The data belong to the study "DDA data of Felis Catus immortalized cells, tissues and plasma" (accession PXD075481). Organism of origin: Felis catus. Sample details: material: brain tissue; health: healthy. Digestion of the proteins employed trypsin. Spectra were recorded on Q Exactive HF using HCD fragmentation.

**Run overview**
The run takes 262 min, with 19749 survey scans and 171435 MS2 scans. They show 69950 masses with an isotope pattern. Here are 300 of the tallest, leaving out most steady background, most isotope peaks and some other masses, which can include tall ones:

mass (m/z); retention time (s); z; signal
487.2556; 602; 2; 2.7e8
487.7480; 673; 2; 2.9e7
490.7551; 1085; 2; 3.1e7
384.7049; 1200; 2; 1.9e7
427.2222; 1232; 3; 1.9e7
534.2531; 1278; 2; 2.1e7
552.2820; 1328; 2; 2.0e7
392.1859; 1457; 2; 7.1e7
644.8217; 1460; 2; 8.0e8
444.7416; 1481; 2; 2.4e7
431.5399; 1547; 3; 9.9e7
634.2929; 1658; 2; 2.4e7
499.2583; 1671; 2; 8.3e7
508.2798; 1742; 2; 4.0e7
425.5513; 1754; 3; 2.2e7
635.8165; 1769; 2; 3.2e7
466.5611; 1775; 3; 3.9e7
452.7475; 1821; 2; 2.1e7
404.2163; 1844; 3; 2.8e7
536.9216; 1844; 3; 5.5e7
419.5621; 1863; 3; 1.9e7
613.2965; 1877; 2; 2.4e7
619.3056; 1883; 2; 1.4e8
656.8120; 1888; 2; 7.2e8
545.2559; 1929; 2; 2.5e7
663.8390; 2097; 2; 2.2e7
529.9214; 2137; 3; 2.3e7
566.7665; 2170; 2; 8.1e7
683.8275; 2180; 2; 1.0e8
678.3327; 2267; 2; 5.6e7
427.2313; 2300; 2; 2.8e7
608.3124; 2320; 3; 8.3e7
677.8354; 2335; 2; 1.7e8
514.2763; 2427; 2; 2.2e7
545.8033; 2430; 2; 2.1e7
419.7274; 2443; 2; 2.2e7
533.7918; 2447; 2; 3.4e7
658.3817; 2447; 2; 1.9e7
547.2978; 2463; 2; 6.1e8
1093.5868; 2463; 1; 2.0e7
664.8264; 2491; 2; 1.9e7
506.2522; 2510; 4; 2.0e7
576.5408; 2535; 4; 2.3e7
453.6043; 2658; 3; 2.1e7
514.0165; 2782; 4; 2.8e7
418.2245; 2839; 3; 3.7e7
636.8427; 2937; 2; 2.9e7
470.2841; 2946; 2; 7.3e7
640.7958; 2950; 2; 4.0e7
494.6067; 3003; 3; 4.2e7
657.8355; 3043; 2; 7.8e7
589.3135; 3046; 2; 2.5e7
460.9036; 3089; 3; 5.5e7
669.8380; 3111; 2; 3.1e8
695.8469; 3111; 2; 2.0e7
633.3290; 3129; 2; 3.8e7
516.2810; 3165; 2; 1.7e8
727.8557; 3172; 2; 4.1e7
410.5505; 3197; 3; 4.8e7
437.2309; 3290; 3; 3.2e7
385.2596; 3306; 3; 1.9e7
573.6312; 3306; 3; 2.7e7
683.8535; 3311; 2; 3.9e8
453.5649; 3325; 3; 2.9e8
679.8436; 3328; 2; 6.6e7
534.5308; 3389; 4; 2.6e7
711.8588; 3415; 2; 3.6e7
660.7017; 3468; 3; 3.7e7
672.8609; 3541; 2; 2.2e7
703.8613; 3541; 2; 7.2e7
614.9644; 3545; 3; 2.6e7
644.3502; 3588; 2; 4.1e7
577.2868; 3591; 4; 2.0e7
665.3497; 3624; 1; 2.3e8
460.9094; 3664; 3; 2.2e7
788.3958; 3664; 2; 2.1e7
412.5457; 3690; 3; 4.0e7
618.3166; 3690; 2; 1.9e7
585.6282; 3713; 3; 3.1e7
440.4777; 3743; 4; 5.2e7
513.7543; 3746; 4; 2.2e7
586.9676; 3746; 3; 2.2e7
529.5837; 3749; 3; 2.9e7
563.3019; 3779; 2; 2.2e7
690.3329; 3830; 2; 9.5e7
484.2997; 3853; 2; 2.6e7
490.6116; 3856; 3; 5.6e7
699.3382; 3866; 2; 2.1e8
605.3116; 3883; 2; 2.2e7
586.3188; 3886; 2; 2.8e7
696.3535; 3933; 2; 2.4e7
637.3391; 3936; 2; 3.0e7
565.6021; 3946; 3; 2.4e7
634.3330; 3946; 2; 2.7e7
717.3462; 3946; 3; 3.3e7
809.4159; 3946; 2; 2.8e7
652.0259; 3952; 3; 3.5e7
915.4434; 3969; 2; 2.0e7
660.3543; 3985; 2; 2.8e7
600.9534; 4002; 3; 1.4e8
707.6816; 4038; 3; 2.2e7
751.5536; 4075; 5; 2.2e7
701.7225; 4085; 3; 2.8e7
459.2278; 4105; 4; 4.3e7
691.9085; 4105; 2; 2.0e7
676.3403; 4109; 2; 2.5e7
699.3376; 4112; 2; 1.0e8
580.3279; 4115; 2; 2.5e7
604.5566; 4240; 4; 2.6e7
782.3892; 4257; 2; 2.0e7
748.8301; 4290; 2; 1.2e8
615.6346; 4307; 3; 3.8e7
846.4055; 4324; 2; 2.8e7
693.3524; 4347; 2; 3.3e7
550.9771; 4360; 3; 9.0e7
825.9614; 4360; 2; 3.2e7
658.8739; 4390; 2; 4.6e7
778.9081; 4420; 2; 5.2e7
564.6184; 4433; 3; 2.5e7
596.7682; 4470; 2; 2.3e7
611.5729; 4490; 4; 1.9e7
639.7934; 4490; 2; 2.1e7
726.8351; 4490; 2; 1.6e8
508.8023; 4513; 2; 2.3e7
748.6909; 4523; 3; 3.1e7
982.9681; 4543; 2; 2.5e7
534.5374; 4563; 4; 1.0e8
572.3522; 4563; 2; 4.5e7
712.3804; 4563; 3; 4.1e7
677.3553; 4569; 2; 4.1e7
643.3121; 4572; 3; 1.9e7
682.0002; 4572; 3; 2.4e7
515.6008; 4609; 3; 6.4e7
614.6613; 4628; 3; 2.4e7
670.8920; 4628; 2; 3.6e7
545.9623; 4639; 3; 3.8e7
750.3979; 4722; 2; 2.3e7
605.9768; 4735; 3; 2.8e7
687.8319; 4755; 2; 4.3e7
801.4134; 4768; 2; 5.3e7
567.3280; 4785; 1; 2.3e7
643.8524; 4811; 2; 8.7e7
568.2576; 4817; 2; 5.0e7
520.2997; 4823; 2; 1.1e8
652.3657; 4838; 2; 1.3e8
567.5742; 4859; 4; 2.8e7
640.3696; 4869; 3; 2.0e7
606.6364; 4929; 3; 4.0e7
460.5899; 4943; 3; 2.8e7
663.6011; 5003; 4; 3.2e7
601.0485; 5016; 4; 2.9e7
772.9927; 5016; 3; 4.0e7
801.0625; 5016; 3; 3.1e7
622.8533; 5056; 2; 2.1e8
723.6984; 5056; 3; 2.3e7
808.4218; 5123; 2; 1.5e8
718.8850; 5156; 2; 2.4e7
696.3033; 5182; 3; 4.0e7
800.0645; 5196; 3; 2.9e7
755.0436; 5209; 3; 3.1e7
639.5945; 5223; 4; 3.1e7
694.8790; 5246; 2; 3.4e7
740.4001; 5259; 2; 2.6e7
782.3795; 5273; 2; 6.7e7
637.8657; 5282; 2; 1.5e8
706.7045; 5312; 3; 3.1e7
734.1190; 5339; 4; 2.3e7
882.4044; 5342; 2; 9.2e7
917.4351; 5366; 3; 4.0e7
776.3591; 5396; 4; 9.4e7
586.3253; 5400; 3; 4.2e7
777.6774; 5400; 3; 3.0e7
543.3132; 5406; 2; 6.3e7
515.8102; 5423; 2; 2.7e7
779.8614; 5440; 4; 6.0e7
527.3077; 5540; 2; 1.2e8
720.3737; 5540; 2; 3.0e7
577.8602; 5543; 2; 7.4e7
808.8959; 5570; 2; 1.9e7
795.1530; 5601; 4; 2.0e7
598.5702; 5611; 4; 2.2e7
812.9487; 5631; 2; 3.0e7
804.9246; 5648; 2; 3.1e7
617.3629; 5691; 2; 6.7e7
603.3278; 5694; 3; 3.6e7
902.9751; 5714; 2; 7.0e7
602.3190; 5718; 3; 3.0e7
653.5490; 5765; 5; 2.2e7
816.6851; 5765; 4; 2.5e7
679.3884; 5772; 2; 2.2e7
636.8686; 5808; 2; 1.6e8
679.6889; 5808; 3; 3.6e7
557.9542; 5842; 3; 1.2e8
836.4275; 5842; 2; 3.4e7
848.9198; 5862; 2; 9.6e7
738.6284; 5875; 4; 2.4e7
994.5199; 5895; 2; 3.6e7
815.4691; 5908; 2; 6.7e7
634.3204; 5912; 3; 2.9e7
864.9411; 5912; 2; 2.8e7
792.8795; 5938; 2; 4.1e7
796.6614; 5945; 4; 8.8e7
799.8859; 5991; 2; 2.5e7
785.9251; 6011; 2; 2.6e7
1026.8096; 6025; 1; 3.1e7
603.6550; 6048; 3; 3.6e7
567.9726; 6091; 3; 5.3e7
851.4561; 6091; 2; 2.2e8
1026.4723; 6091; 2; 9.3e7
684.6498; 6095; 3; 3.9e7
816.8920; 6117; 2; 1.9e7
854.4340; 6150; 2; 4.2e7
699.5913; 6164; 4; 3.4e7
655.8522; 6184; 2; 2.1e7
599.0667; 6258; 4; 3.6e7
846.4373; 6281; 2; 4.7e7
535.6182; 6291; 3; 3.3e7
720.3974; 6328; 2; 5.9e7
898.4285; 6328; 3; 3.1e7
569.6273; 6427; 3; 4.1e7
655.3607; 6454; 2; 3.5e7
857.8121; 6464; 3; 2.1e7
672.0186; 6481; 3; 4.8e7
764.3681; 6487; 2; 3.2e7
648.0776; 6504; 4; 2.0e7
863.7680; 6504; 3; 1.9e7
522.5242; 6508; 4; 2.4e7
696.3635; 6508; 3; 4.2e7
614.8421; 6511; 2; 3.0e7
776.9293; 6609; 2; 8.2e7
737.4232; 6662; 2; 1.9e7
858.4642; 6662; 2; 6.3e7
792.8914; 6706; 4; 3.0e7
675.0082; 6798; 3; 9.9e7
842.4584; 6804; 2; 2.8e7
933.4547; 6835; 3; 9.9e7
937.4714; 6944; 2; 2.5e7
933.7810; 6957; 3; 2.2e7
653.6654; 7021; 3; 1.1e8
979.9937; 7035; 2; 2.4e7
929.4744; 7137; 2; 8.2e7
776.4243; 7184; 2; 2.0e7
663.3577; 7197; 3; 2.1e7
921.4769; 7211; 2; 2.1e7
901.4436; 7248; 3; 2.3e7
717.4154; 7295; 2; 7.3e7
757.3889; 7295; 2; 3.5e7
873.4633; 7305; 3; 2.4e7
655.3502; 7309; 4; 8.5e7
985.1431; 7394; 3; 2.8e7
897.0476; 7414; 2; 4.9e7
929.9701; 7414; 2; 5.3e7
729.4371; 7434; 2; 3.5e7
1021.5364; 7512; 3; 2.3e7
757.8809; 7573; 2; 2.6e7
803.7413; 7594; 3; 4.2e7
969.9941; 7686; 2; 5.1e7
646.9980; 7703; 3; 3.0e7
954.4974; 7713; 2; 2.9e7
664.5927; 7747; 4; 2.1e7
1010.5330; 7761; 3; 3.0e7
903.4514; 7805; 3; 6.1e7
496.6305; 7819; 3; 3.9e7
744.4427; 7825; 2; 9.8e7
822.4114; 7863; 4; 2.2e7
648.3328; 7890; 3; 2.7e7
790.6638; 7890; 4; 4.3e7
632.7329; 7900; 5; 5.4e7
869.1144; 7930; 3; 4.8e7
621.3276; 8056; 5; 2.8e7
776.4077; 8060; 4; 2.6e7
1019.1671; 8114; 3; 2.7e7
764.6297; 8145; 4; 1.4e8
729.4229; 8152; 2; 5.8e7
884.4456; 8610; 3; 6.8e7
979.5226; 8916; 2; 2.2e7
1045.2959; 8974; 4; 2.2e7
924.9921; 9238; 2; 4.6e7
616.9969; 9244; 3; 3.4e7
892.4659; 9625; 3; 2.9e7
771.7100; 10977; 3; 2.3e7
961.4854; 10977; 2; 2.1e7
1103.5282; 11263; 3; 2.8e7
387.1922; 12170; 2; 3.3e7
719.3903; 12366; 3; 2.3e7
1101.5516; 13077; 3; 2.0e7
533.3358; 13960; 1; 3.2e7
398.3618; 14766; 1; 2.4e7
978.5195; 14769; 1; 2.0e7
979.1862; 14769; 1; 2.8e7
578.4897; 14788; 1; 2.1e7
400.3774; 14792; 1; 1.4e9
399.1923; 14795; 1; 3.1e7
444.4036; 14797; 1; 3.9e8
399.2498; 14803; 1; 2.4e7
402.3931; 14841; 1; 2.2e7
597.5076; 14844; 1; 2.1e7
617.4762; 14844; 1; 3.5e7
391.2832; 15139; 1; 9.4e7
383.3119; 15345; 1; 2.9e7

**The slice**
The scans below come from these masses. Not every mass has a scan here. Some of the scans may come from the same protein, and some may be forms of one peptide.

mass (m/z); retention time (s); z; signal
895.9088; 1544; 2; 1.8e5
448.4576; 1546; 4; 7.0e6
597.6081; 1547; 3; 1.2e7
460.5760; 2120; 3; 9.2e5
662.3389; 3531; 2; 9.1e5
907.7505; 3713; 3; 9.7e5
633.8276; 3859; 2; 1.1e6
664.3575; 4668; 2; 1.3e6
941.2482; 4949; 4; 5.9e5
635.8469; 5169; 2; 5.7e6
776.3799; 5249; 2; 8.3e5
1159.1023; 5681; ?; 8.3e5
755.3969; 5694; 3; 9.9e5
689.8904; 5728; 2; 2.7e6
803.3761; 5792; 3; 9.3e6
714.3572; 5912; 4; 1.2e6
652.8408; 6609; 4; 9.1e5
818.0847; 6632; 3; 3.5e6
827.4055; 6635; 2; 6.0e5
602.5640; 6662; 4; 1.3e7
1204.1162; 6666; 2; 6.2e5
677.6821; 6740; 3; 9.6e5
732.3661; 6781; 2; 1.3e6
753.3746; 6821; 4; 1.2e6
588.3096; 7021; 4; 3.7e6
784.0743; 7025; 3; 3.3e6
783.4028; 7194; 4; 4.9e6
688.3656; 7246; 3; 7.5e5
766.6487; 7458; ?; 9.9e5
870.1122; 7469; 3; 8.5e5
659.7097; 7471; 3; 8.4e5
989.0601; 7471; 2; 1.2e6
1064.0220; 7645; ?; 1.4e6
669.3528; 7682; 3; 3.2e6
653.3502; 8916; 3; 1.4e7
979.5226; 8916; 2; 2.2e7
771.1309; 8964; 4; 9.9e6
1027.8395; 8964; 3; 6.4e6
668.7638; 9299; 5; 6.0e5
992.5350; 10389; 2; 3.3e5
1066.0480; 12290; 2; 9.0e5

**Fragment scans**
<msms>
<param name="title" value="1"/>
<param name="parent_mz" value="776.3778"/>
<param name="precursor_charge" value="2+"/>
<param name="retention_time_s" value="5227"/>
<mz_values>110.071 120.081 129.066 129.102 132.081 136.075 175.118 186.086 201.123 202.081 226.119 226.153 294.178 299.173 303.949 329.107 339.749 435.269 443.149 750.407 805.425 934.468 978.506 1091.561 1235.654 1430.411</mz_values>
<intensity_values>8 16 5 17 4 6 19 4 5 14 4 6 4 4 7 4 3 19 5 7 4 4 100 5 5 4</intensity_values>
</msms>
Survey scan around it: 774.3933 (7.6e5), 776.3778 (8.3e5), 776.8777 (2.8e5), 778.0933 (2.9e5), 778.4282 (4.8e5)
Assignments: 175.12 is y1 +R; 435.27 is y3 +FI; 750.41 is y6 +TVD; 978.51 is y8 +PM; 202.08 is b2 +NS; 443.15 is b5-H2O; 201.12 is SI internal; 120.08 is imm(F)
Rank 1: NSDGSIPMTVDFIR - 90%

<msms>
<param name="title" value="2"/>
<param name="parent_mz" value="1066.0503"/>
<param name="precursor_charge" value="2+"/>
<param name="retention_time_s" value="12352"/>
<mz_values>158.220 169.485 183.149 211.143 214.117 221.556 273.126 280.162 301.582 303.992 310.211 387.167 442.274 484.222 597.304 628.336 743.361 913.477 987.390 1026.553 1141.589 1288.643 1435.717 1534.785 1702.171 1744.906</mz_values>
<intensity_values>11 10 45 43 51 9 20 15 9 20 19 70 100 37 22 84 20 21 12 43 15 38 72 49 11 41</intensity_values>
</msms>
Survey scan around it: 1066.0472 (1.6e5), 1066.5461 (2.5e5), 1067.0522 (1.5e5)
Assignments: 442.27 is y4; 628.34 is y6 +GE; 743.36 is y7 +D; 913.48 is y9 +AV; 1026.55 is y10 +I; 1141.59 is y11 +D; 1288.64 is y12 +F; 1435.72 is y13 +F; 1534.79 is y14 +V; 1744.91 is y16 +PI; 273.13 is b2 +(+42.01)-MV; 387.17 is b3 +N; 484.22 is b4 +P; 597.30 is b5 +I; 183.15 is PI-CO internal; 211.14 is PI internal; 214.12 is VN internal; 310.21 is PIV internal
Rank 1: (+42.01)-MVNPIVFFDIAVDGEPLGR - 99%

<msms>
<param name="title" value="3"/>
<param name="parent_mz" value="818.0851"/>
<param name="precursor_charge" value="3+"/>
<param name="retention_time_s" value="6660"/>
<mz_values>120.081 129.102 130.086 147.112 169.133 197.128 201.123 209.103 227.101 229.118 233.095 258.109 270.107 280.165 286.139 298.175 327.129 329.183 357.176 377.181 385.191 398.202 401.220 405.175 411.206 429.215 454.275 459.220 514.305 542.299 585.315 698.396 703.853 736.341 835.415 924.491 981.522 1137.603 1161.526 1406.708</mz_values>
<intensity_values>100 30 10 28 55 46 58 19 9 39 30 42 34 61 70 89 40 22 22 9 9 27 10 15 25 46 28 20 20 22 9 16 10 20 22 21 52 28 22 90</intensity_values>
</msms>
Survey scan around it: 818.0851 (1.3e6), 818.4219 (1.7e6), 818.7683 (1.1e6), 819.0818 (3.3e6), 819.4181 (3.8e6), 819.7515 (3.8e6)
Assignments: 147.11 is y1 +K; 454.28 is y4 +HAV; 585.32 is y5 +M; 698.40 is y6 +L; 924.49 is y8 +PE; 981.52 is y9 +G; 1137.60 is y11 +GV; 1406.71 is y14 +PGD; 703.85 is y14^2+; 229.12 is b2 +VE; 286.14 is b3 +G; 357.18 is b4 +A; 129.10 is y1-H2O; 130.09 is y1-NH3; 201.12 is a2; 329.18 is a4; 169.13 is PV-CO internal; 197.13 is PV internal; 209.10 is HA internal; 227.10 is PE internal; 233.10 is TM internal; 258.11 is EGA internal; 270.11 is PGD internal; 280.17 is PVT-H2O internal; 298.18 is PVT internal; 327.13 is PGDG internal; 405.18 is EGAF internal; 429.22 is PVTM internal; 542.30 is PVTML internal; 120.08 is imm(F)
Rank 1: VEGAFPVTMLPGDGVGPELMHAVK at M+1 - 90%

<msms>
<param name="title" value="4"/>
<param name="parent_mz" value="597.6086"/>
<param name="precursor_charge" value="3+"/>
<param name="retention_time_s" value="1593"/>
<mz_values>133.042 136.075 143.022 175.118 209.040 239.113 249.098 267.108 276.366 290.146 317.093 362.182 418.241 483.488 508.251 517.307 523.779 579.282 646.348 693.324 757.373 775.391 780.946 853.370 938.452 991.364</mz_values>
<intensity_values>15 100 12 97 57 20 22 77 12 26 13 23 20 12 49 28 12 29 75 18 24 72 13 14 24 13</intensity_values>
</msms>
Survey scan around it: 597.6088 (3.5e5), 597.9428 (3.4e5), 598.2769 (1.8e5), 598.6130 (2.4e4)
Assignments: 175.12 is y1 +R; 290.15 is y2 +D; 418.24 is y3 +K; 517.31 is y4 +V; 646.35 is y5 +E; 775.39 is y6 +E; 938.45 is y7 +Y; 267.11 is b2 +HE; 508.25 is b4 +LQ; 579.28 is b5 +A; 693.32 is b6 +N; 853.37 is b7 +C(+57.02); 757.37 is y6-H2O; 249.10 is b2-H2O; 362.18 is b3-H2O; 239.11 is a2; 133.04 is imm(C(cam)); 136.08 is imm(Y)
Rank 1: HELQANC(+57.02)YEEVKDR - 99%

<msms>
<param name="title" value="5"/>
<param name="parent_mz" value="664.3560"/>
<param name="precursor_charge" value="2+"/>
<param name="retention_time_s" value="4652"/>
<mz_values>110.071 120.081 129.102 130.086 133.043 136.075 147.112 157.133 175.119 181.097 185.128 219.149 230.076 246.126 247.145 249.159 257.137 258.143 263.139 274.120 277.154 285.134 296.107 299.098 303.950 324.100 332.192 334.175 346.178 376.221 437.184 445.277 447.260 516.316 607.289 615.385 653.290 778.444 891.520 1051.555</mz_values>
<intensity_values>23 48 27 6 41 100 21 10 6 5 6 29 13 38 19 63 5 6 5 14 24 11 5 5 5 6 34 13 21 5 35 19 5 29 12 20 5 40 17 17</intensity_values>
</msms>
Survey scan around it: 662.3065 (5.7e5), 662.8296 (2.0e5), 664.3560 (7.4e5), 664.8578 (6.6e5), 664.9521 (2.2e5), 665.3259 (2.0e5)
Assignments: 147.11 is y1 +K; 332.19 is y3 +GQ; 445.28 is y4 +I; 516.32 is y5 +A; 615.39 is y6 +V; 778.44 is y7 +Y; 891.52 is y8 +I; 1051.56 is y9 +C(+57.02); 277.15 is b2 +LY; 437.18 is b3 +C(+57.02); 129.10 is y1-H2O; 130.09 is y1-NH3; 258.14 is y2-NH3; 249.16 is a2; 157.13 is AI-CO internal; 185.13 is AI internal; 246.13 is C(+57.02)I-CO internal; 263.14 is YV internal; 274.12 is C(+57.02)I internal; 296.11 is YC(+57.02)-CO internal; 324.10 is YC(+57.02) internal; 334.18 is YVA internal; 376.22 is IYV internal; 447.26 is IYVA internal; 133.04 is imm(C(cam)); 136.08 is imm(Y)
Rank 1: LYC(+57.02)IYVAIGQK - 99%

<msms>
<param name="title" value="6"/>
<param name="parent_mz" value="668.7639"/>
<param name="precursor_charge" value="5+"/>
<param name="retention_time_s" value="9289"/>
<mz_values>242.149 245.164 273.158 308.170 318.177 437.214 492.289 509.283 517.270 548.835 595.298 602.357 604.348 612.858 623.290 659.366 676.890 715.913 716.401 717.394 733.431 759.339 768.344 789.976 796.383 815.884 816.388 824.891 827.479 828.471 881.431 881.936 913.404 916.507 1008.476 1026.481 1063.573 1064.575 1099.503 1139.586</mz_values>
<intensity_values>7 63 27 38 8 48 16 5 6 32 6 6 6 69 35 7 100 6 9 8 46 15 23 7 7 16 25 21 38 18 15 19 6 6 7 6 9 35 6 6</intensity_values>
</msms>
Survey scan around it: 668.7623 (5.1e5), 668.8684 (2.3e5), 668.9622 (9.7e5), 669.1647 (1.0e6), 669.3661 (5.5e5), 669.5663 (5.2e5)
Assignments: 602.36 is y5; 827.48 is y7 +PQ; 492.29 is y8^2+ +R; 548.84 is y9^2+ +L; 612.86 is y10^2+ +Q; 676.89 is y11^2+ +Q; 733.43 is y12^2+ +L; 789.98 is y13^2+ +L; 308.17 is b3 +GHI; 437.21 is b4 +E; 623.29 is b5 +W; 768.34 is b13^2+; 824.89 is b14^2+ +L; 881.43 is b15^2+ +L; 604.35 is y10-NH3^2+; 759.34 is b13-H2O^2+; 815.88 is b14-H2O^2+; 595.30 is a5; 242.15 is LQ internal; 816.39 is b14-H2O^2+ 13C; 881.94 is b15^2+ 13C
Rank 1: GHIEWPDFLSHESLLLLQQLRPQNSLLR - 90%

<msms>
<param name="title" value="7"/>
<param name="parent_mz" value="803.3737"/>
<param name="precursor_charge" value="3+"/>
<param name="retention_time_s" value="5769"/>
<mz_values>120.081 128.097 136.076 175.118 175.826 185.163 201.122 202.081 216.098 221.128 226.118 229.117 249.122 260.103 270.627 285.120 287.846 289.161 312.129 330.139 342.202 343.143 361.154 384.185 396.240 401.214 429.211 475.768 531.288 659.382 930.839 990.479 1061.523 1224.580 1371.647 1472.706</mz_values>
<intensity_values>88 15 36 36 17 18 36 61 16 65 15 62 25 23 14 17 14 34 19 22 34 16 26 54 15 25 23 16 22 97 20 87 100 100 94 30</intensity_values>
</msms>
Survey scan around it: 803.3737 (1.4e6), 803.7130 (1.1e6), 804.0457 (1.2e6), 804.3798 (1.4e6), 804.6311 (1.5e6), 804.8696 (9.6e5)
Assignments: 175.12 is y1 +R; 289.16 is y2 +N; 531.29 is y4 +LE; 659.38 is y5 +K; 990.48 is y8 +SED; 1061.52 is y9 +A; 1224.58 is y10 +Y; 1371.65 is y11 +F; 1472.71 is y12 +T; 216.10 is b3 +AGS; 330.14 is b4 +N; 429.21 is b5 +V; 312.13 is b4-H2O; 401.21 is a5; 202.08 is SN internal; 221.13 is TF-CO internal; 249.12 is TF internal; 260.10 is MQ internal; 343.14 is MQT-H2O internal; 361.15 is MQT internal; 120.08 is imm(F); 136.08 is imm(Y)
Rank 1: AGSNVMQTFTFYASEDKLENR - 99%

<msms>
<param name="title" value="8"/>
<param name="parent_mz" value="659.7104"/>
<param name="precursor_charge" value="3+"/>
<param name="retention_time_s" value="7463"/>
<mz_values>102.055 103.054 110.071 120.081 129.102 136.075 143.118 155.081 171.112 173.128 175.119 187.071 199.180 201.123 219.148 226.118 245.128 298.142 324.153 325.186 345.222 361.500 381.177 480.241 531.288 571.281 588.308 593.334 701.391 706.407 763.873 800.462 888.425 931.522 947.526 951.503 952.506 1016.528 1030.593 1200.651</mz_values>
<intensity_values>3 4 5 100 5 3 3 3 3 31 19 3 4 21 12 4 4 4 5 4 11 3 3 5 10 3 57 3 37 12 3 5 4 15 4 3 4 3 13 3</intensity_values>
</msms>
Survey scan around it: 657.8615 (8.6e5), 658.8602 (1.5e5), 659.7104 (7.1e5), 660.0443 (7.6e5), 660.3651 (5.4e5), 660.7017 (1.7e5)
Assignments: 175.12 is y1 +R; 345.22 is y3 +GL; 531.29 is y5 +GE; 588.31 is y6 +G; 701.39 is y7 +L; 800.46 is y8 +V; 947.53 is y9 +F; 706.41 is b7; 931.52 is b10 +PGA; 1030.59 is b11 +V; 571.28 is y6-NH3; 199.18 is a2; 143.12 is LG-CO internal; 155.08 is GP internal; 171.11 is LG internal; 187.07 is GE internal; 226.12 is PGA internal; 324.15 is PPE internal; 325.19 is VPGA internal; 381.18 is GPPE internal; 480.24 is PEVPG internal; 102.06 is imm(E); 120.08 is imm(F)
Rank 1: LLGPPEVPGAVFVLGGEGLR - 90%

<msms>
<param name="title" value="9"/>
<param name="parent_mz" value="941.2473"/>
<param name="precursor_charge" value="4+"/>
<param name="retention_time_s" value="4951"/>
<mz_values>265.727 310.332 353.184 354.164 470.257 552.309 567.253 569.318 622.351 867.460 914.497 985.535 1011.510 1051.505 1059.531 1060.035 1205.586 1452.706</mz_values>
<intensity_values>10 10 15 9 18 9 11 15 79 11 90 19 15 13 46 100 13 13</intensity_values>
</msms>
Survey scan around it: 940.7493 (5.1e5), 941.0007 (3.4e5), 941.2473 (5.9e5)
Assignments: 914.50 is y8; 985.54 is y9 +A; 1452.71 is y13; 1059.53 is y19^2+; 470.26 is b4; 622.35 is PKPAEV internal; 1060.04 is y19^2+ 13C
Rank 1: VEIQVPKPAEVPASPVPPQTLENSEHAPVSQLQSR at M+3 - 60%

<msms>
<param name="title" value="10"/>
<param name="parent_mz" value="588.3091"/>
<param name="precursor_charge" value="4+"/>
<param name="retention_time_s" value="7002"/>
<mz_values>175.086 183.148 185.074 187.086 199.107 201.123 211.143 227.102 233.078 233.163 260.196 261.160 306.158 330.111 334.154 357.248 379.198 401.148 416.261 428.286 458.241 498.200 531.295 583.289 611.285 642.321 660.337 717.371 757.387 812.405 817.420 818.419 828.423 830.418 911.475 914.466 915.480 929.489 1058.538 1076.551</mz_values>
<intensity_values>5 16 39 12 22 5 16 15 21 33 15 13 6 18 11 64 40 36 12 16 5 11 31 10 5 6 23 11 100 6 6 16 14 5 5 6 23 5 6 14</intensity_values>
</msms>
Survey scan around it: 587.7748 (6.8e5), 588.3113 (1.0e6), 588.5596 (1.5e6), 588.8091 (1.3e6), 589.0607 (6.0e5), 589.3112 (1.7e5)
Assignments: 260.20 is y2 +LK; 357.25 is y3 +P; 428.29 is y4 +A; 531.30 is y5 +C; 660.34 is y6 +E; 757.39 is y7 +P; 379.20 is y7^2+; 828.42 is y8 +A; 830.42 is b7; 929.49 is b8 +V; 1076.55 is b9 +F; 642.32 is y6-H2O; 812.41 is b7-H2O; 911.48 is b8-H2O; 1058.54 is b9-H2O; 183.15 is PL-CO internal; 199.11 is PE-CO internal; 211.14 is PL internal; 227.10 is PE internal; 233.16 is FI-CO internal; 261.16 is FI internal; 306.16 is FW-CO internal; 330.11 is PEC internal; 334.15 is FW internal; 401.15 is APEC internal; 498.20 is PECAP internal; 611.29 is PECAPL internal
Rank 1: ESKKEDLVFIFWAPECAPLK - 99%

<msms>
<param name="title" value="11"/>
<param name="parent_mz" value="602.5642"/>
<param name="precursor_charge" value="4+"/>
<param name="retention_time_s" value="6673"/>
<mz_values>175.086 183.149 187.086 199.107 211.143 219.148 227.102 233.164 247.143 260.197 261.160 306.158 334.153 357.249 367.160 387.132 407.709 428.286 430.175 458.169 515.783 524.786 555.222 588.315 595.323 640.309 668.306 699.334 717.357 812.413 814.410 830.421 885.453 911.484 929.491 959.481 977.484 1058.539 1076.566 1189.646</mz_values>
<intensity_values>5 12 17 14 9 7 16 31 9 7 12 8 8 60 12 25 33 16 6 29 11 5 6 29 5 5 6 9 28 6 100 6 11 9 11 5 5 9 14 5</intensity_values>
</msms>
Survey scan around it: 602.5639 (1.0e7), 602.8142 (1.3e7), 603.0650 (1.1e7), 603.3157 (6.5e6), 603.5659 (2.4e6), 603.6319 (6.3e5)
Compared with scan 10, this peptide measures about 57.02 Da heavier. The peaks in common include scan 10's b7, b8, b9, y2, y3 and y4. Moved by the same mass, divided by the ion's charge: scan 10's y5 to 588.32, y6 to 717.36, y7 to 814.41, y7^2+ to 407.71, y8 to 885.45.
Assignments: 260.20 is y2 +LK; 357.25 is y3 +P; 428.29 is y4 +A; 588.32 is y5 +C(+57.02); 717.36 is y6 +E; 814.41 is y7 +P; 407.71 is y7^2+; 885.45 is y8 +A; 830.42 is b7; 929.49 is b8 +V; 1076.57 is b9 +F; 1189.65 is b10 +I; 595.32 is b10^2+; 959.48 is y16-NH3^2+; 699.33 is b6-H2O; 812.41 is b7-H2O; 911.48 is b8-H2O; 1058.54 is b9-H2O; 183.15 is PL-CO internal; 199.11 is PE-CO internal; 211.14 is PL internal; 219.15 is VF-CO internal; 227.10 is PE internal; 233.16 is FI-CO internal; 247.14 is VF internal; 261.16 is FI internal; 306.16 is FW-CO internal; 334.15 is FW internal; 387.13 is PEC(+57.02) internal; 458.17 is APEC(+57.02) internal; 555.22 is PEC(+57.02)AP internal; 668.31 is PEC(+57.02)APL internal
Rank 1: ESKKEDLVFIFWAPEC(+57.02)APLK - 99%

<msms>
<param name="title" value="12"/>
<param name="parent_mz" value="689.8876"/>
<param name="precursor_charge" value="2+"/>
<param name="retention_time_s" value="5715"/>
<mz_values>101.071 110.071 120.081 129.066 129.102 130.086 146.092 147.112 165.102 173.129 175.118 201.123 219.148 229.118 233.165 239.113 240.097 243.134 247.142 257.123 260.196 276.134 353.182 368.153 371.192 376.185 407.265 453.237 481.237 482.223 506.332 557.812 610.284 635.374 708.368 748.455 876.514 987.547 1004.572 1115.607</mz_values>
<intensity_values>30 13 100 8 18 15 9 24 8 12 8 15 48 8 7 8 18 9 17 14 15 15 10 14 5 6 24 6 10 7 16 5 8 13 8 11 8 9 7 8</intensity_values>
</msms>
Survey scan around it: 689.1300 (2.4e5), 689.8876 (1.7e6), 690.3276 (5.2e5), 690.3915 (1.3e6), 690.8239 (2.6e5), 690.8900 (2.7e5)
Assignments: 147.11 is y1 +K; 260.20 is y2 +L; 407.27 is y3 +F; 506.33 is y4 +V; 635.37 is y5 +E; 748.46 is y6 +L; 876.51 is y7 +Q; 1004.57 is y8 +Q; 247.14 is b2 +VF; 129.10 is y1-H2O; 130.09 is y1-NH3; 987.55 is y8-NH3; 1115.61 is y9-NH3; 557.81 is y9-H2O^2+; 219.15 is a2; 201.12 is EV-CO internal; 229.12 is EV internal; 243.13 is LE internal; 257.12 is QQ internal; 276.13 is FQ internal; 353.18 is QLE-H2O internal; 371.19 is QLE internal; 376.19 is EVF internal; 101.07 is imm(Q); 120.08 is imm(F)
Rank 1: VFQQQLEVFLK - 99%

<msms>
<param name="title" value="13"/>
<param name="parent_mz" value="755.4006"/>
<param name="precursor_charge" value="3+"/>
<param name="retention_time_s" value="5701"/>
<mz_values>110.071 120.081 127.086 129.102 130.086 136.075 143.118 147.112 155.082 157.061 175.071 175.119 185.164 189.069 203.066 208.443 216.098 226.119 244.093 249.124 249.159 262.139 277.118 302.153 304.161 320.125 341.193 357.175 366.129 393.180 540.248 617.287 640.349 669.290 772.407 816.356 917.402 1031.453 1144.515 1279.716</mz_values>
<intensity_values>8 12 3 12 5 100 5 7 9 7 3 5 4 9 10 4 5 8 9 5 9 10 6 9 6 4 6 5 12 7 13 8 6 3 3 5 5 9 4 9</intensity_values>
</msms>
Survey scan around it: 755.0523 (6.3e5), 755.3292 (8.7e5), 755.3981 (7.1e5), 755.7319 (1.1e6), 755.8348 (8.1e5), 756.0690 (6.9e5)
Assignments: 175.12 is y1 +R; 304.16 is y2 +E; 617.29 is y5 +PSE; 640.35 is y12^2+; 189.07 is b2 +MG; 302.15 is b3 +L
Rank 1: MGLVDQLVEPLGPGLKPSEER - 90%

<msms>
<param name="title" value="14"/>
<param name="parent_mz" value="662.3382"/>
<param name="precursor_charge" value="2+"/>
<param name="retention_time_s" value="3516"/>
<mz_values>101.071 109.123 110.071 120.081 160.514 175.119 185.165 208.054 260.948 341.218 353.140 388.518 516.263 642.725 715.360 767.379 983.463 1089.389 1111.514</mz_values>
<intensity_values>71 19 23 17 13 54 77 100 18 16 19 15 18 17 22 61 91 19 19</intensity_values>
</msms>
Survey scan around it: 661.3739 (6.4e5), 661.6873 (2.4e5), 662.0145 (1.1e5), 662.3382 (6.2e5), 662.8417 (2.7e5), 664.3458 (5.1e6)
Assignments: 175.12 is y1 +R; 767.38 is y6; 983.46 is y8 +SE; 1111.51 is y9 +Q; 341.22 is b3 +VLQ; 185.17 is a2; 101.07 is imm(Q); 120.08 is imm(F)
Rank 1: VLQSEFC(+57.02)TAIR - 90%

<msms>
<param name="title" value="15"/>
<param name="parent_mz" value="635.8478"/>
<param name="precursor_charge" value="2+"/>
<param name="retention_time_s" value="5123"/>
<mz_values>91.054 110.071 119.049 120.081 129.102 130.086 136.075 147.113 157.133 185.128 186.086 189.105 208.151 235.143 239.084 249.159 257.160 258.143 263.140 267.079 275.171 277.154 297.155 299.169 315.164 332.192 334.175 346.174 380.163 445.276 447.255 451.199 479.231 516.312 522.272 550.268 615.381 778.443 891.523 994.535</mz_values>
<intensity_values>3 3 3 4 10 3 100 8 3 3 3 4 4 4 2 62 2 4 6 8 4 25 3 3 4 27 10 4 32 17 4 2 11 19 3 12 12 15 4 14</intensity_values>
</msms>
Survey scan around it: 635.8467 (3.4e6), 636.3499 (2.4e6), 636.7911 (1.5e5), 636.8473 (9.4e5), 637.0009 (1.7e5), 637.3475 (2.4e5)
Compared with scan 5, the neutral mass is about 57.02 Da lighter. Shared peaks include scan 5's b2, y1, y3, y4, y5, y6, y7 and y8. Moved by the same mass: that scan's b3 to 380.16, y9 to 994.54.
Assignments: 147.11 is y1 +K; 275.17 is y2 +Q; 332.19 is y3 +G; 445.28 is y4 +I; 516.31 is y5 +A; 615.38 is y6 +V; 778.44 is y7 +Y; 891.52 is y8 +I; 994.54 is y9 +C; 277.15 is b2 +LY; 380.16 is b3 +C; 129.10 is y1-H2O; 130.09 is y1-NH3; 257.16 is y2-H2O; 258.14 is y2-NH3; 315.16 is y3-NH3; 249.16 is a2; 157.13 is AI-CO internal; 185.13 is AI internal; 186.09 is GQ internal; 235.14 is YV-CO internal; 239.08 is YC-CO internal; 263.14 is YV internal; 267.08 is YC internal; 299.17 is IGQ internal; 334.18 is YVA internal; 447.26 is IYVA internal; 479.23 is CIYV internal; 136.08 is imm(Y)
Rank 1: LYCIYVAIGQK - 99%

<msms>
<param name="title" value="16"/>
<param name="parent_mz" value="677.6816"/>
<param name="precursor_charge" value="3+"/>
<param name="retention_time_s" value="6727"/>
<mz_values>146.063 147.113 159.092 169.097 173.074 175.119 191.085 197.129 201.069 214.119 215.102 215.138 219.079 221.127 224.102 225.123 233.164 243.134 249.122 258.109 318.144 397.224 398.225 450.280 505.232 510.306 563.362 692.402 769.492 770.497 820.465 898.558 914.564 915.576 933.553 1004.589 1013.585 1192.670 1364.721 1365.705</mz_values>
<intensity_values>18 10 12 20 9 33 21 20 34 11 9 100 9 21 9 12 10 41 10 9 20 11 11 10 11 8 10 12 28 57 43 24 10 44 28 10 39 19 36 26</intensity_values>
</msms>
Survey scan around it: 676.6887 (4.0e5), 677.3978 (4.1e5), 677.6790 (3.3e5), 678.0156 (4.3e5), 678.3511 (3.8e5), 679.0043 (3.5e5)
Assignments: nothing assigned
Rank 1: no reliable match

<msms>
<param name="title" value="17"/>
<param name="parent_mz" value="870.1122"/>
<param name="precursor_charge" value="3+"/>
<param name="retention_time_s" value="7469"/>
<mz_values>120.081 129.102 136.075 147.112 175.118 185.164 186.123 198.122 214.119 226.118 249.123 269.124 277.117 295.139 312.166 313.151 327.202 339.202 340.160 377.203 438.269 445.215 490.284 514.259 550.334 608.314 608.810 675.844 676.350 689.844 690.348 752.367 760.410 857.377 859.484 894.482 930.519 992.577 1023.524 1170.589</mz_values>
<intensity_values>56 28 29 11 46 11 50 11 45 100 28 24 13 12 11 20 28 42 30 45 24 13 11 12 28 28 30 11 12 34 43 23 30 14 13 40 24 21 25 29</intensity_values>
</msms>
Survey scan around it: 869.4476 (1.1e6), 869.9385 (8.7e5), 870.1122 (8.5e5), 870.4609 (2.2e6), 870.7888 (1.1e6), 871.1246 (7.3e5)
Assignments: 147.11 is y1 +K; 377.20 is y3 +TE; 490.28 is y4 +L; 760.41 is y7 +AQA; 859.48 is y8 +V; 930.52 is y9 +A; 214.12 is b2 +NV; 327.20 is b3 +L; 992.58 is b9; 129.10 is y1-H2O; 186.12 is a2; 269.12 is PGGG internal; 339.20 is PQL internal; 340.16 is PGGGA internal; 438.27 is PQLV internal
Rank 1: NVLLDPQLVPGGGASEMAVAQALTEK - 90%

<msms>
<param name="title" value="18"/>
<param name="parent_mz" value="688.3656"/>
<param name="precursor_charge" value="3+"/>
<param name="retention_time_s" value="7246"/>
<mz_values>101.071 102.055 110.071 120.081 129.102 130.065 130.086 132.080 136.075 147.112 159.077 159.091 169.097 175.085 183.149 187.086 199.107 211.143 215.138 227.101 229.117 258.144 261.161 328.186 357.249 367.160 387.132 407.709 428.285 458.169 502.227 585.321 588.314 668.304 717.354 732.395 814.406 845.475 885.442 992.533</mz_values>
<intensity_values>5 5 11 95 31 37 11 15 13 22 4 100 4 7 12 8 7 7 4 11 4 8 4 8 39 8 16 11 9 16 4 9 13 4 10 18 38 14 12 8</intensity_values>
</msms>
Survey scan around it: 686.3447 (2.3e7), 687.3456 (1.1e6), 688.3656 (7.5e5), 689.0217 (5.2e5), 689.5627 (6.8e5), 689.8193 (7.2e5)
Against scan 11, this peptide measures about 344.15 Da lighter. Shared peaks include that scan's y3, y4, y5, y6, y7, y7^2+ and y8. Moved by the same mass: that scan's b10 to 845.48 (b7 here).
Assignments: 147.11 is y1 +K; 357.25 is y3 +PL; 428.29 is y4 +A; 588.31 is y5 +C(+57.02); 717.35 is y6 +E; 814.41 is y7 +P; 407.71 is y7^2+; 885.44 is y8 +A; 258.14 is b2 +KE; 187.09 is b3^2+ +D; 585.32 is b5 +LV; 732.40 is b6 +F; 845.48 is b7 +I; 992.53 is b8 +F; 129.10 is y1-H2O; 130.09 is y1-NH3; 169.10 is AP internal; 183.15 is PL-CO internal; 199.11 is PE-CO internal; 211.14 is PL internal; 227.10 is PE internal; 229.12 is DL internal; 261.16 is FI internal; 328.19 is DLV internal; 387.13 is PEC(+57.02) internal; 458.17 is APEC(+57.02) internal; 668.30 is PEC(+57.02)APL internal; 102.06 is imm(E); 120.08 is imm(F); 159.09 is imm(W)
Rank 1: KEDLVFIFWAPEC(+57.02)APLK - 99%

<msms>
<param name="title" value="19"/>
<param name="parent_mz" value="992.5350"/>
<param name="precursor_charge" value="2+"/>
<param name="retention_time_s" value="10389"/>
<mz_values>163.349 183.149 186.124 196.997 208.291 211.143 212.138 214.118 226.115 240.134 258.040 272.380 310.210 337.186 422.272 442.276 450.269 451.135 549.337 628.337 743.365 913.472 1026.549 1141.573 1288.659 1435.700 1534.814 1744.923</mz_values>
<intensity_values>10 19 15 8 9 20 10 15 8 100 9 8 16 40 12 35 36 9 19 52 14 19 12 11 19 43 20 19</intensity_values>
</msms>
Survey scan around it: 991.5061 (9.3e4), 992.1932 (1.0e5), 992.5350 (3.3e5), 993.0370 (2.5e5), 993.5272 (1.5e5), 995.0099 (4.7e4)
Against scan 2, the neutral mass is about 147.03 Da lighter. Recurring here: scan 2's y6, y7, y9, y10, y11, y12, y13 and y16. Moved by the same mass: that scan's b3 to 240.13 (b2 here), b4 to 337.19 (b3 here), b5 to 450.27 (b4 here).
Assignments: 442.28 is y4; 628.34 is y6 +GE; 743.37 is y7 +D; 913.47 is y9 +AV; 1026.55 is y10 +I; 1141.57 is y11 +D; 1288.66 is y12 +F; 1435.70 is y13 +F; 1744.92 is y16 +PIV; 240.13 is b2 +(+26.02)-VN; 337.19 is b3 +P; 450.27 is b4 +I; 549.34 is b5 +V; 212.14 is a2; 422.27 is a4; 183.15 is PI-CO internal; 211.14 is PI internal; 310.21 is PIV internal
Rank 1: (+26.02)-VNPIVFFDIAVDGEPLGR - 90%

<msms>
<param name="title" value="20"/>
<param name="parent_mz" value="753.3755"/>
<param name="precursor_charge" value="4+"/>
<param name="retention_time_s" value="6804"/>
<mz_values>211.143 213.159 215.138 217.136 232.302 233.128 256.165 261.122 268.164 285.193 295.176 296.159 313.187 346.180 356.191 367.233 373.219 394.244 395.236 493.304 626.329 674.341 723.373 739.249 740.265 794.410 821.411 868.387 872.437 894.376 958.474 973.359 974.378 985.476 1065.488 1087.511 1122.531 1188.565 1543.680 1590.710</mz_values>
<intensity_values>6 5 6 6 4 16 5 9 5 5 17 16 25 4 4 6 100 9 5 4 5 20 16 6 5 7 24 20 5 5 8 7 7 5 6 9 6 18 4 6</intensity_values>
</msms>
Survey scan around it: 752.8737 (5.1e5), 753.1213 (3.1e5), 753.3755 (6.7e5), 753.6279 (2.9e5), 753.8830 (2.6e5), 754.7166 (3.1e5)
Assignments: 373.22 is y3 +PTR; 674.34 is y6 +SVD; 821.41 is y7 +F; 958.47 is y8 +H; 1087.51 is y9 +E; 1188.57 is y10 +T; 1590.71 is y13 +EC(+57.02)I; 313.19 is b3 +QAL; 356.19 is y3-NH3; 295.18 is b3-H2O; 296.16 is b3-NH3; 394.24 is b4-H2O; 395.24 is b4-NH3; 493.30 is b5-H2O; 285.19 is a3; 213.16 is LV internal; 215.14 is IT internal; 233.13 is PY-CO internal; 256.17 is VVG internal; 261.12 is PY internal
Rank 1: QALVVGKPSPYMFEC(+57.02)ITEHFSVDPTR at M+2 - 90%

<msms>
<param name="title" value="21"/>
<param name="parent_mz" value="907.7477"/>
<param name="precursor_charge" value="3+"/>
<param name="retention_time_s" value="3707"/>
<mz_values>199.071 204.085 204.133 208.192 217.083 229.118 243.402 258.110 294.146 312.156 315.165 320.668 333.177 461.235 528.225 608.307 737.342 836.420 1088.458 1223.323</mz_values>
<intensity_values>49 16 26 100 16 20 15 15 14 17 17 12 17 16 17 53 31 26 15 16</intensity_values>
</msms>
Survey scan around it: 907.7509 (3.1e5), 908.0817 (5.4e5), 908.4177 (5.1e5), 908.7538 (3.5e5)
Assignments: 204.13 is y2 +GK; 333.18 is y3 +E; 461.24 is y4 +Q; 608.31 is y5 +F; 737.34 is y6 +E; 836.42 is y7 +V; 217.08 is b2 +ES; 315.17 is y3-H2O; 199.07 is b2-H2O; 312.16 is b3-H2O; 528.23 is b5-H2O; 229.12 is LD internal; 258.11 is QE internal
Rank 1: ESLDTDGPALKEEEGGQEVEFQEGK - 90%

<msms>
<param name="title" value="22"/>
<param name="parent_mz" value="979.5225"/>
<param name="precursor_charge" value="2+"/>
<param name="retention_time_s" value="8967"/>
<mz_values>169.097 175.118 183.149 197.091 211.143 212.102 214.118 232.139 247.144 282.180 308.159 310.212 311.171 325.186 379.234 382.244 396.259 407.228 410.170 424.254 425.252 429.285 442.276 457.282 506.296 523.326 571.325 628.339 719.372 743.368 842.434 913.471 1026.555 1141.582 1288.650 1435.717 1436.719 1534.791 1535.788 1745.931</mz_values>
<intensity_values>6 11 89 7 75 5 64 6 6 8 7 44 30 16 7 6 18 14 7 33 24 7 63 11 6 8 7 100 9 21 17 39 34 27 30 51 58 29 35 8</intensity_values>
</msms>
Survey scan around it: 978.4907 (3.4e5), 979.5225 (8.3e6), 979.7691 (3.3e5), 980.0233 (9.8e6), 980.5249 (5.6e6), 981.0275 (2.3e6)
Against scan 19, this peptide measures about 26.02 Da lighter. Shared peaks include that scan's y4, y6, y7, y9, y10, y11, y12 and y13. Shifted by that mass: that scan's b4 to 424.25.
Assignments: 175.12 is y1 +R; 232.14 is y2 +G; 442.28 is y4 +PL; 628.34 is y6 +GE; 743.37 is y7 +D; 842.43 is y8 +V; 913.47 is y9 +A; 1026.56 is y10 +I; 1141.58 is y11 +D; 1288.65 is y12 +F; 1435.72 is y13 +F; 1534.79 is y14 +V; 214.12 is b2 +VN; 311.17 is b3 +P; 424.25 is b4 +I; 523.33 is b5 +V; 425.25 is y4-NH3; 197.09 is b2-NH3; 407.23 is b4-NH3; 506.30 is b5-NH3; 396.26 is a4; 183.15 is PI-CO internal; 211.14 is PI internal; 212.10 is NP internal; 247.14 is VF internal; 310.21 is PIV internal; 325.19 is NPI internal; 410.17 is FFD internal; 457.28 is PIVF internal; 719.37 is PIVFFD internal; 1436.72 is y13 13C; 1535.79 is y14 13C
Rank 1: VNPIVFFDIAVDGEPLGR - 99%

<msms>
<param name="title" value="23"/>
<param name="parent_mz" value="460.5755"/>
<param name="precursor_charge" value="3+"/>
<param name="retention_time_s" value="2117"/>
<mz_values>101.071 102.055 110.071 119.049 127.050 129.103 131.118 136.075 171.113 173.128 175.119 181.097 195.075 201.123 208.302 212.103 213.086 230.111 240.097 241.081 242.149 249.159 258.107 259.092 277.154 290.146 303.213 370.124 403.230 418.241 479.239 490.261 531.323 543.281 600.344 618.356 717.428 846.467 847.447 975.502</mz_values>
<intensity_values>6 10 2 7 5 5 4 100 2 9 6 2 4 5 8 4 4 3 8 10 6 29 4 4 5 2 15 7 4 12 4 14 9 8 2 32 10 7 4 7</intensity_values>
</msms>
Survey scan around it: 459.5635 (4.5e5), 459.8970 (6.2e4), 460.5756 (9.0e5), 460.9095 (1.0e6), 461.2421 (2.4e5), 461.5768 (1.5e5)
Assignments: 303.21 is y2 +RK; 418.24 is y3 +D; 531.32 is y4 +I; 618.36 is y5 +S; 717.43 is y6 +V; 846.47 is y7 +E; 975.50 is y8 +E; 277.15 is b2 +YL; 129.10 is y1-H2O; 600.34 is y5-H2O; 543.28 is y9-H2O^2+; 249.16 is a2; 173.13 is SI-CO internal; 201.12 is SI internal; 230.11 is QE-CO internal; 240.10 is QE-H2O internal; 241.08 is EE-H2O internal; 242.15 is LQ internal; 258.11 is QE internal; 259.09 is EE internal; 101.07 is imm(Q); 102.06 is imm(E); 136.08 is imm(Y)
Rank 1: YLQEEVSIDRK - 99%

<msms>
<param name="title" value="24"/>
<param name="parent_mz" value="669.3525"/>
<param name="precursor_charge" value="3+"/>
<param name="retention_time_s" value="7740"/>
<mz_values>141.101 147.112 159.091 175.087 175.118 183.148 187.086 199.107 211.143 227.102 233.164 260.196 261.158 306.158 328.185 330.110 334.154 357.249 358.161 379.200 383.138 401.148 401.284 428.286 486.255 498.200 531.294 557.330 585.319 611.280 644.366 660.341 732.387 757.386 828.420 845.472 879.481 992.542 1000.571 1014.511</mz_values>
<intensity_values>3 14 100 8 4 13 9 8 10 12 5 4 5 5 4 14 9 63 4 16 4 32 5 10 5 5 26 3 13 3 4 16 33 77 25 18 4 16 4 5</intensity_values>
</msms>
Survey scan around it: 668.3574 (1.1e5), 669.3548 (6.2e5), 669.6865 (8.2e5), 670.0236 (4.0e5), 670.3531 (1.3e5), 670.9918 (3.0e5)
Relative to scan 18, the neutral mass is about 57.04 Da lighter. The peaks in common include that scan's b3^2+, b5, b6, b7, b8, y1, y3 and y4. Shifted by that mass: that scan's y8 to 828.42.
Assignments: 147.11 is y1 +K; 260.20 is y2 +L; 357.25 is y3 +P; 428.29 is y4 +A; 531.29 is y5 +C; 660.34 is y6 +E; 757.39 is y7 +P; 379.20 is y7^2+; 828.42 is y8 +A; 1014.51 is y9 +W; 187.09 is b3^2+ +KED; 486.26 is b4 +L; 585.32 is b5 +V; 732.39 is b6 +F; 845.47 is b7 +I; 992.54 is b8 +F; 557.33 is a5; 183.15 is PL-CO internal; 199.11 is PE-CO internal; 211.14 is PL internal; 227.10 is PE internal; 233.16 is FI-CO internal; 261.16 is FI internal; 306.16 is FW-CO internal; 328.19 is DLV internal; 330.11 is PEC internal; 334.15 is FW internal; 358.16 is EDL internal; 401.15 is APEC internal; 498.20 is PECAP internal; 611.28 is PECAPL internal; 159.09 is imm(W)
Rank 1: KEDLVFIFWAPECAPLK - 99%

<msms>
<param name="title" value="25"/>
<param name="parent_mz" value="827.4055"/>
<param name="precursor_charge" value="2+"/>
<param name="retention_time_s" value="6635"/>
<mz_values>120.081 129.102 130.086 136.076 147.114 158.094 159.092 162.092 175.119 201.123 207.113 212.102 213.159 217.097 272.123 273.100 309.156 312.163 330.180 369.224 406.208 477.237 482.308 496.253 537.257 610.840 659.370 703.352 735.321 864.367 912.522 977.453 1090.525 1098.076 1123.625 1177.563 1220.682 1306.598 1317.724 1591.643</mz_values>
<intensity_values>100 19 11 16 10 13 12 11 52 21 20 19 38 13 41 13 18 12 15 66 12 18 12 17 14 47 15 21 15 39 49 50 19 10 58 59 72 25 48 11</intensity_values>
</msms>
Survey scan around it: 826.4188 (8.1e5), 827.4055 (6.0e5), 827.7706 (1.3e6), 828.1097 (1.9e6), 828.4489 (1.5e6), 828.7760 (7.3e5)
Assignments: 175.12 is y1 +R; 735.32 is y6; 864.37 is y7 +E; 977.45 is y8 +L; 1090.53 is y9 +L; 1306.60 is y11 +ES; 477.24 is b4; 1177.56 is b10; 158.09 is y1-NH3; 537.26 is y9-NH3^2+; 217.10 is b2-H2O; 330.18 is b3-H2O; 207.11 is a2; 201.12 is SI internal; 120.08 is imm(F)
Rank 1: FSIESLLEEESQSR - 99%

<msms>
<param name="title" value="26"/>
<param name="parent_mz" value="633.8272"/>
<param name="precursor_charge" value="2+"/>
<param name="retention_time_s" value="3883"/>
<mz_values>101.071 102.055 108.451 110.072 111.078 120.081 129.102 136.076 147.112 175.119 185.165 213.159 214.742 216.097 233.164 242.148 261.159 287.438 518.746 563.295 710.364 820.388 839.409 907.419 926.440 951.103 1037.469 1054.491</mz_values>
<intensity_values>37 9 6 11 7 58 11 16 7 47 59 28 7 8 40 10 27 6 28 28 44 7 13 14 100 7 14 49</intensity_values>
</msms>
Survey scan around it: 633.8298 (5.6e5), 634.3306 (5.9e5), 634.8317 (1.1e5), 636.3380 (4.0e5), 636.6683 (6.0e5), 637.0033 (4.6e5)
Compared with scan 14, the neutral mass is about 57.02 Da lighter. The peaks in common include scan 14's y1. Shifted by that mass: that scan's y6 to 710.36, y8 to 926.44, y9 to 1054.49.
Assignments: 175.12 is y1 +R; 563.30 is y5; 710.36 is y6 +F; 839.41 is y7 +E; 926.44 is y8 +S; 1054.49 is y9 +Q; 213.16 is b2 +VL; 1037.47 is y9-NH3; 518.75 is y9-H2O^2+; 185.17 is a2; 216.10 is QS internal; 242.15 is LQ internal; 101.07 is imm(Q); 102.06 is imm(E); 120.08 is imm(F)
Rank 1: VLQSEFCTAIR - 99%

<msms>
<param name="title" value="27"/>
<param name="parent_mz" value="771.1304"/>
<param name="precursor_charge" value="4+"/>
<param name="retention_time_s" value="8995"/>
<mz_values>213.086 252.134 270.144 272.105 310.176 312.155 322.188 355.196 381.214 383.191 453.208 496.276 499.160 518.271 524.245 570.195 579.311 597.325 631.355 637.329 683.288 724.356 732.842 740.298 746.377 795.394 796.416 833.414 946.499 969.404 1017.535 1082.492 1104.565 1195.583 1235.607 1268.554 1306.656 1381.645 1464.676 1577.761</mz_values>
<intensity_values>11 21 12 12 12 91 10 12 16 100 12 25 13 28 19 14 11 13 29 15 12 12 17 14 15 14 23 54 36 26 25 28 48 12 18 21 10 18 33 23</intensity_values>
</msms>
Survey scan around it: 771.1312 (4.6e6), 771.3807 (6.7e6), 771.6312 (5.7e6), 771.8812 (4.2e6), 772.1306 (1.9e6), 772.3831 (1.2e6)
Assignments: 310.18 is y2 +YK; 381.21 is y3 +A; 518.27 is y4 +H; 631.36 is y5 +L; 746.38 is y6 +D; 833.41 is y7 +S; 946.50 is y8 +L; 1017.54 is y9 +A; 1104.57 is y10 +S; 1235.61 is y11 +M; 1306.66 is y12 +A; 312.16 is b3 +(+26.02)-VAD; 383.19 is b4 +A; 496.28 is b5 +L; 597.33 is b6 +T; 796.42 is b8 +QA; 1464.68 is b14; 732.84 is b14^2+; 1577.76 is b15 +L; 579.31 is b6-H2O; 355.20 is a4; 252.13 is PTA-H2O internal; 270.14 is PTA internal; 322.19 is LHA internal; 453.21 is SDLH internal; 499.16 is HMDD internal
Rank 1: (+26.02)-VADALTQAVAHMDDLPTAMSALSDLHAYK - 90%

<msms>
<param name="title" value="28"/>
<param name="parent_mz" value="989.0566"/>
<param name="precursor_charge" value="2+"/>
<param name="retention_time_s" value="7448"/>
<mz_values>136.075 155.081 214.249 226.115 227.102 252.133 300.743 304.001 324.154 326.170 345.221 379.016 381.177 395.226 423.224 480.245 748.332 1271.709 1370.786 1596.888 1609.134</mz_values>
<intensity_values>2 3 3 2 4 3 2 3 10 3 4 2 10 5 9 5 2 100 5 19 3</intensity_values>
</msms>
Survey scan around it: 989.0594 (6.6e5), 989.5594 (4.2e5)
Assignments: 345.22 is y3 +GLR; 1271.71 is y13; 1370.79 is y14 +V; 1596.89 is y16 +PE; 155.08 is GP internal; 227.10 is PE internal; 252.13 is GPP internal; 324.15 is PPE internal; 326.17 is PEV internal; 381.18 is GPPE internal; 423.22 is PPEV internal; 480.25 is PEVPG internal
Rank 1: LLGPPEVPGAVFVLGGEGLR - 60%

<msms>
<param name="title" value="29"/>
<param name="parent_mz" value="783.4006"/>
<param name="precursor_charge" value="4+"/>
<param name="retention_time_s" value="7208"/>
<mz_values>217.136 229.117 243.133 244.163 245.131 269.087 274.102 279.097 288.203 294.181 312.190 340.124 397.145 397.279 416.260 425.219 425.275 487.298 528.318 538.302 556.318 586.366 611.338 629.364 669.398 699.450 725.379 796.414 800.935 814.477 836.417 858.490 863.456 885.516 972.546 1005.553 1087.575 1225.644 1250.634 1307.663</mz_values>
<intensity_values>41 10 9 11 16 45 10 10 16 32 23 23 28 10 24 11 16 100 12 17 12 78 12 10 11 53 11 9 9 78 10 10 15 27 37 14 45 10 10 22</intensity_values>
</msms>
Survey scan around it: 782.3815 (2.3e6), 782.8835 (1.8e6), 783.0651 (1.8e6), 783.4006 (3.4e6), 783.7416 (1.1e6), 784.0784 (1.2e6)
Assignments: 244.16 is y2 +PK; 528.32 is y5 +GLN; 629.36 is y6 +T; 863.46 is y8 +SF; 243.13 is b2 +LE
Rank 1: LEALKTPGTWNHITEQIGMFSFTGLNPK - 60%
Another precursor seems to contribute: MLPTIIADNAGYDSADLVAQLR/3 at m/z 783.06, with 245.13 is b2; 288.20 is y2; 416.26 is y3; 487.30 is y4; 556.32 is b5; 586.37 is y5; 669.40 is b6; 699.45 is y6; 814.48 is y7; 885.52 is y8; 972.55 is y9; 1087.58 is y10; 1250.63 is y11; 1307.66 is y12

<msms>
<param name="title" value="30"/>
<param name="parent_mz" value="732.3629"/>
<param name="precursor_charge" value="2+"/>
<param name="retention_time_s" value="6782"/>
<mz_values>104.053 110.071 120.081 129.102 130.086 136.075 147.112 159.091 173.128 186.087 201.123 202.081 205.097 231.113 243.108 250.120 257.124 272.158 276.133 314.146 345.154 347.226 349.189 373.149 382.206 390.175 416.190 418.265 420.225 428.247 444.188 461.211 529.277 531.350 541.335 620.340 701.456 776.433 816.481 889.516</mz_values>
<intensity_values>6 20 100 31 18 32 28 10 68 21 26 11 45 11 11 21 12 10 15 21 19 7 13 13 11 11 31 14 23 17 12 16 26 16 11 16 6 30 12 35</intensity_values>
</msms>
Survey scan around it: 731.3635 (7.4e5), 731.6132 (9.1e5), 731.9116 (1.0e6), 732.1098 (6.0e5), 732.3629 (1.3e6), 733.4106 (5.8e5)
Assignments: 147.11 is y1 +K; 347.23 is y3 +SL; 418.27 is y4 +A; 531.35 is y5 +L; 701.46 is y7 +GI; 816.48 is y8 +D; 201.12 is b2 +SL; 129.10 is y1-H2O; 130.09 is y1-NH3; 173.13 is a2; 272.16 is LAS internal; 104.05 is imm(M)
Rank 1: SLNSDMDGILASLK - 90%

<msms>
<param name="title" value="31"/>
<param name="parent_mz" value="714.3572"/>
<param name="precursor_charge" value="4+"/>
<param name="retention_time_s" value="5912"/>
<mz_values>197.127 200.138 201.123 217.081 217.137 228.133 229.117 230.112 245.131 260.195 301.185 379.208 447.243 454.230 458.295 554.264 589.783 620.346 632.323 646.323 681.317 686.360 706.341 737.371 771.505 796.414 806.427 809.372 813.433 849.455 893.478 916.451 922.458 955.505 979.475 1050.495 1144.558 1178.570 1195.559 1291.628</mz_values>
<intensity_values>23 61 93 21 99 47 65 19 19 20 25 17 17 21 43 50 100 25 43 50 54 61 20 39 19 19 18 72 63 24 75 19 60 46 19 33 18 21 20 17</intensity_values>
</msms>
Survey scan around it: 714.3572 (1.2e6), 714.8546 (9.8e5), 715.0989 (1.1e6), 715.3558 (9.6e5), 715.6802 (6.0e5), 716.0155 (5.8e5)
Assignments: 260.20 is y2 +LK; 796.41 is y7; 893.48 is y8 +P; 447.24 is y8^2+; 229.12 is b2 +VE; 979.48 is b8; 554.26 is b9^2+ +Q; 1178.57 is b10 +A; 589.78 is b10^2+; 1291.63 is b11 +L; 646.32 is b11^2+; 737.37 is b13-H2O^2+; 201.12 is a2
Rank 1: VEEIHSHFQALISEINNPSNAYTLK - 90%

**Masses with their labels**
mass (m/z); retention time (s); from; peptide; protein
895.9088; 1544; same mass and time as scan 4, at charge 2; HELQANC(+57.02)YEEVKDR; MANF
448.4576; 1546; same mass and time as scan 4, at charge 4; HELQANC(+57.02)YEEVKDR; MANF
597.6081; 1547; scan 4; HELQANC(+57.02)YEEVKDR; MANF
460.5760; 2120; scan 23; YLQEEVSIDRK; SEPTIN9
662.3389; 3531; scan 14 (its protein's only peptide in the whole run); VLQSEFC(+57.02)TAIR; LIN7A (rests on one peptide)
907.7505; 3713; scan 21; ESLDTDGPALKEEEGGQEVEFQEGK; AKAP12
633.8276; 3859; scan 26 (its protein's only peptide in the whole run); VLQSEFCTAIR; LIN7A (rests on one peptide)
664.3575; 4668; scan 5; LYC(+57.02)IYVAIGQK; ATP5F1A
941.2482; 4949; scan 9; VEIQVPKPAEVPASPVPPQTLENSEHAPVSQLQSR at M+3 (uncertain); SEPTIN9, if the peptide is right
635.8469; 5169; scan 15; LYCIYVAIGQK; ATP5F1A
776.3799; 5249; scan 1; NSDGSIPMTVDFIR; HPRT1
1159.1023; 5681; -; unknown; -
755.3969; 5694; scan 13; MGLVDQLVEPLGPGLKPSEER; HADHA
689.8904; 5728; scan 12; VFQQQLEVFLK; BHMT
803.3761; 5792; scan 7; AGSNVMQTFTFYASEDKLENR; BHMT
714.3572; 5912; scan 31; VEEIHSHFQALISEINNPSNAYTLK; SERPINB10
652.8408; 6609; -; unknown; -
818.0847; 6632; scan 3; VEGAFPVTMLPGDGVGPELMHAVK at M+1; IDH3B
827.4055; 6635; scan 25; FSIESLLEEESQSR; SORBS2
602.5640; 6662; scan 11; ESKKEDLVFIFWAPEC(+57.02)APLK; MANF
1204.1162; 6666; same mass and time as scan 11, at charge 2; ESKKEDLVFIFWAPEC(+57.02)APLK; MANF
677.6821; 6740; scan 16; unknown; -
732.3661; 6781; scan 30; SLNSDMDGILASLK; HADHA
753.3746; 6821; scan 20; QALVVGKPSPYMFEC(+57.02)ITEHFSVDPTR at M+2; PDXP
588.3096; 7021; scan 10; ESKKEDLVFIFWAPECAPLK; MANF
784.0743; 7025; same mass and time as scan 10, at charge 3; ESKKEDLVFIFWAPECAPLK; MANF
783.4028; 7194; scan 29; LEALKTPGTWNHITEQIGMFSFTGLNPK (uncertain); GOT1, if the peptide is right
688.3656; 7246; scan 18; KEDLVFIFWAPEC(+57.02)APLK; MANF
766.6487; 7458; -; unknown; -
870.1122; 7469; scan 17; NVLLDPQLVPGGGASEMAVAQALTEK; CCT3
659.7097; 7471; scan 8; LLGPPEVPGAVFVLGGEGLR; PDXP
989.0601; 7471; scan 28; LLGPPEVPGAVFVLGGEGLR (uncertain); PDXP, if the peptide is right
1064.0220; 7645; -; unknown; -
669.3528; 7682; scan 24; KEDLVFIFWAPECAPLK; MANF
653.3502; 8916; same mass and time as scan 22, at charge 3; VNPIVFFDIAVDGEPLGR; PPIA
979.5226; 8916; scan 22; VNPIVFFDIAVDGEPLGR; PPIA
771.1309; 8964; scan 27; (+26.02)-VADALTQAVAHMDDLPTAMSALSDLHAYK; HBA (or a close relative)
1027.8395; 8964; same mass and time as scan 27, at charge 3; (+26.02)-VADALTQAVAHMDDLPTAMSALSDLHAYK; HBA (or a close relative)
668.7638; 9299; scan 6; GHIEWPDFLSHESLLLLQQLRPQNSLLR; PHF24
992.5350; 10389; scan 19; (+26.02)-VNPIVFFDIAVDGEPLGR; PPIA
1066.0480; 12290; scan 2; (+42.01)-MVNPIVFFDIAVDGEPLGR; PPIA

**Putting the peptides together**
- Scans 2, 19 and 22: 2 peptides of Peptidyl-prolyl cis-trans isomerase A (PPIA, Q8HXS3). These scans cover residues 1-19 of its 164 residues.
- Scans 4, 10, 11, 18 and 24: 3 peptides of ADF-H domain-containing protein (MANF, A0ABI7ZQ15). These scans cover residues 137-156 and 177-190 of its 210 residues.
- Scans 7 and 12: 2 peptides of Betaine--homocysteine S-methyltransferase 1 (BHMT, A0ABI7YFE4). These scans cover residues 66-86 and 140-150 of its 407 residues.
- Scans 8 and 20: 2 peptides of Pyridoxal phosphatase (PDXP, A0ABI8A1X9). These scans cover residues 100-119 and 207-232 of its 296 residues. Scan 28 may belong here too.
- Scans 13 and 30: 2 peptides of enoyl-CoA hydratase (HADHA, A0ABI7XMS2). These scans cover residues 215-235 and 647-660 of its 791 residues.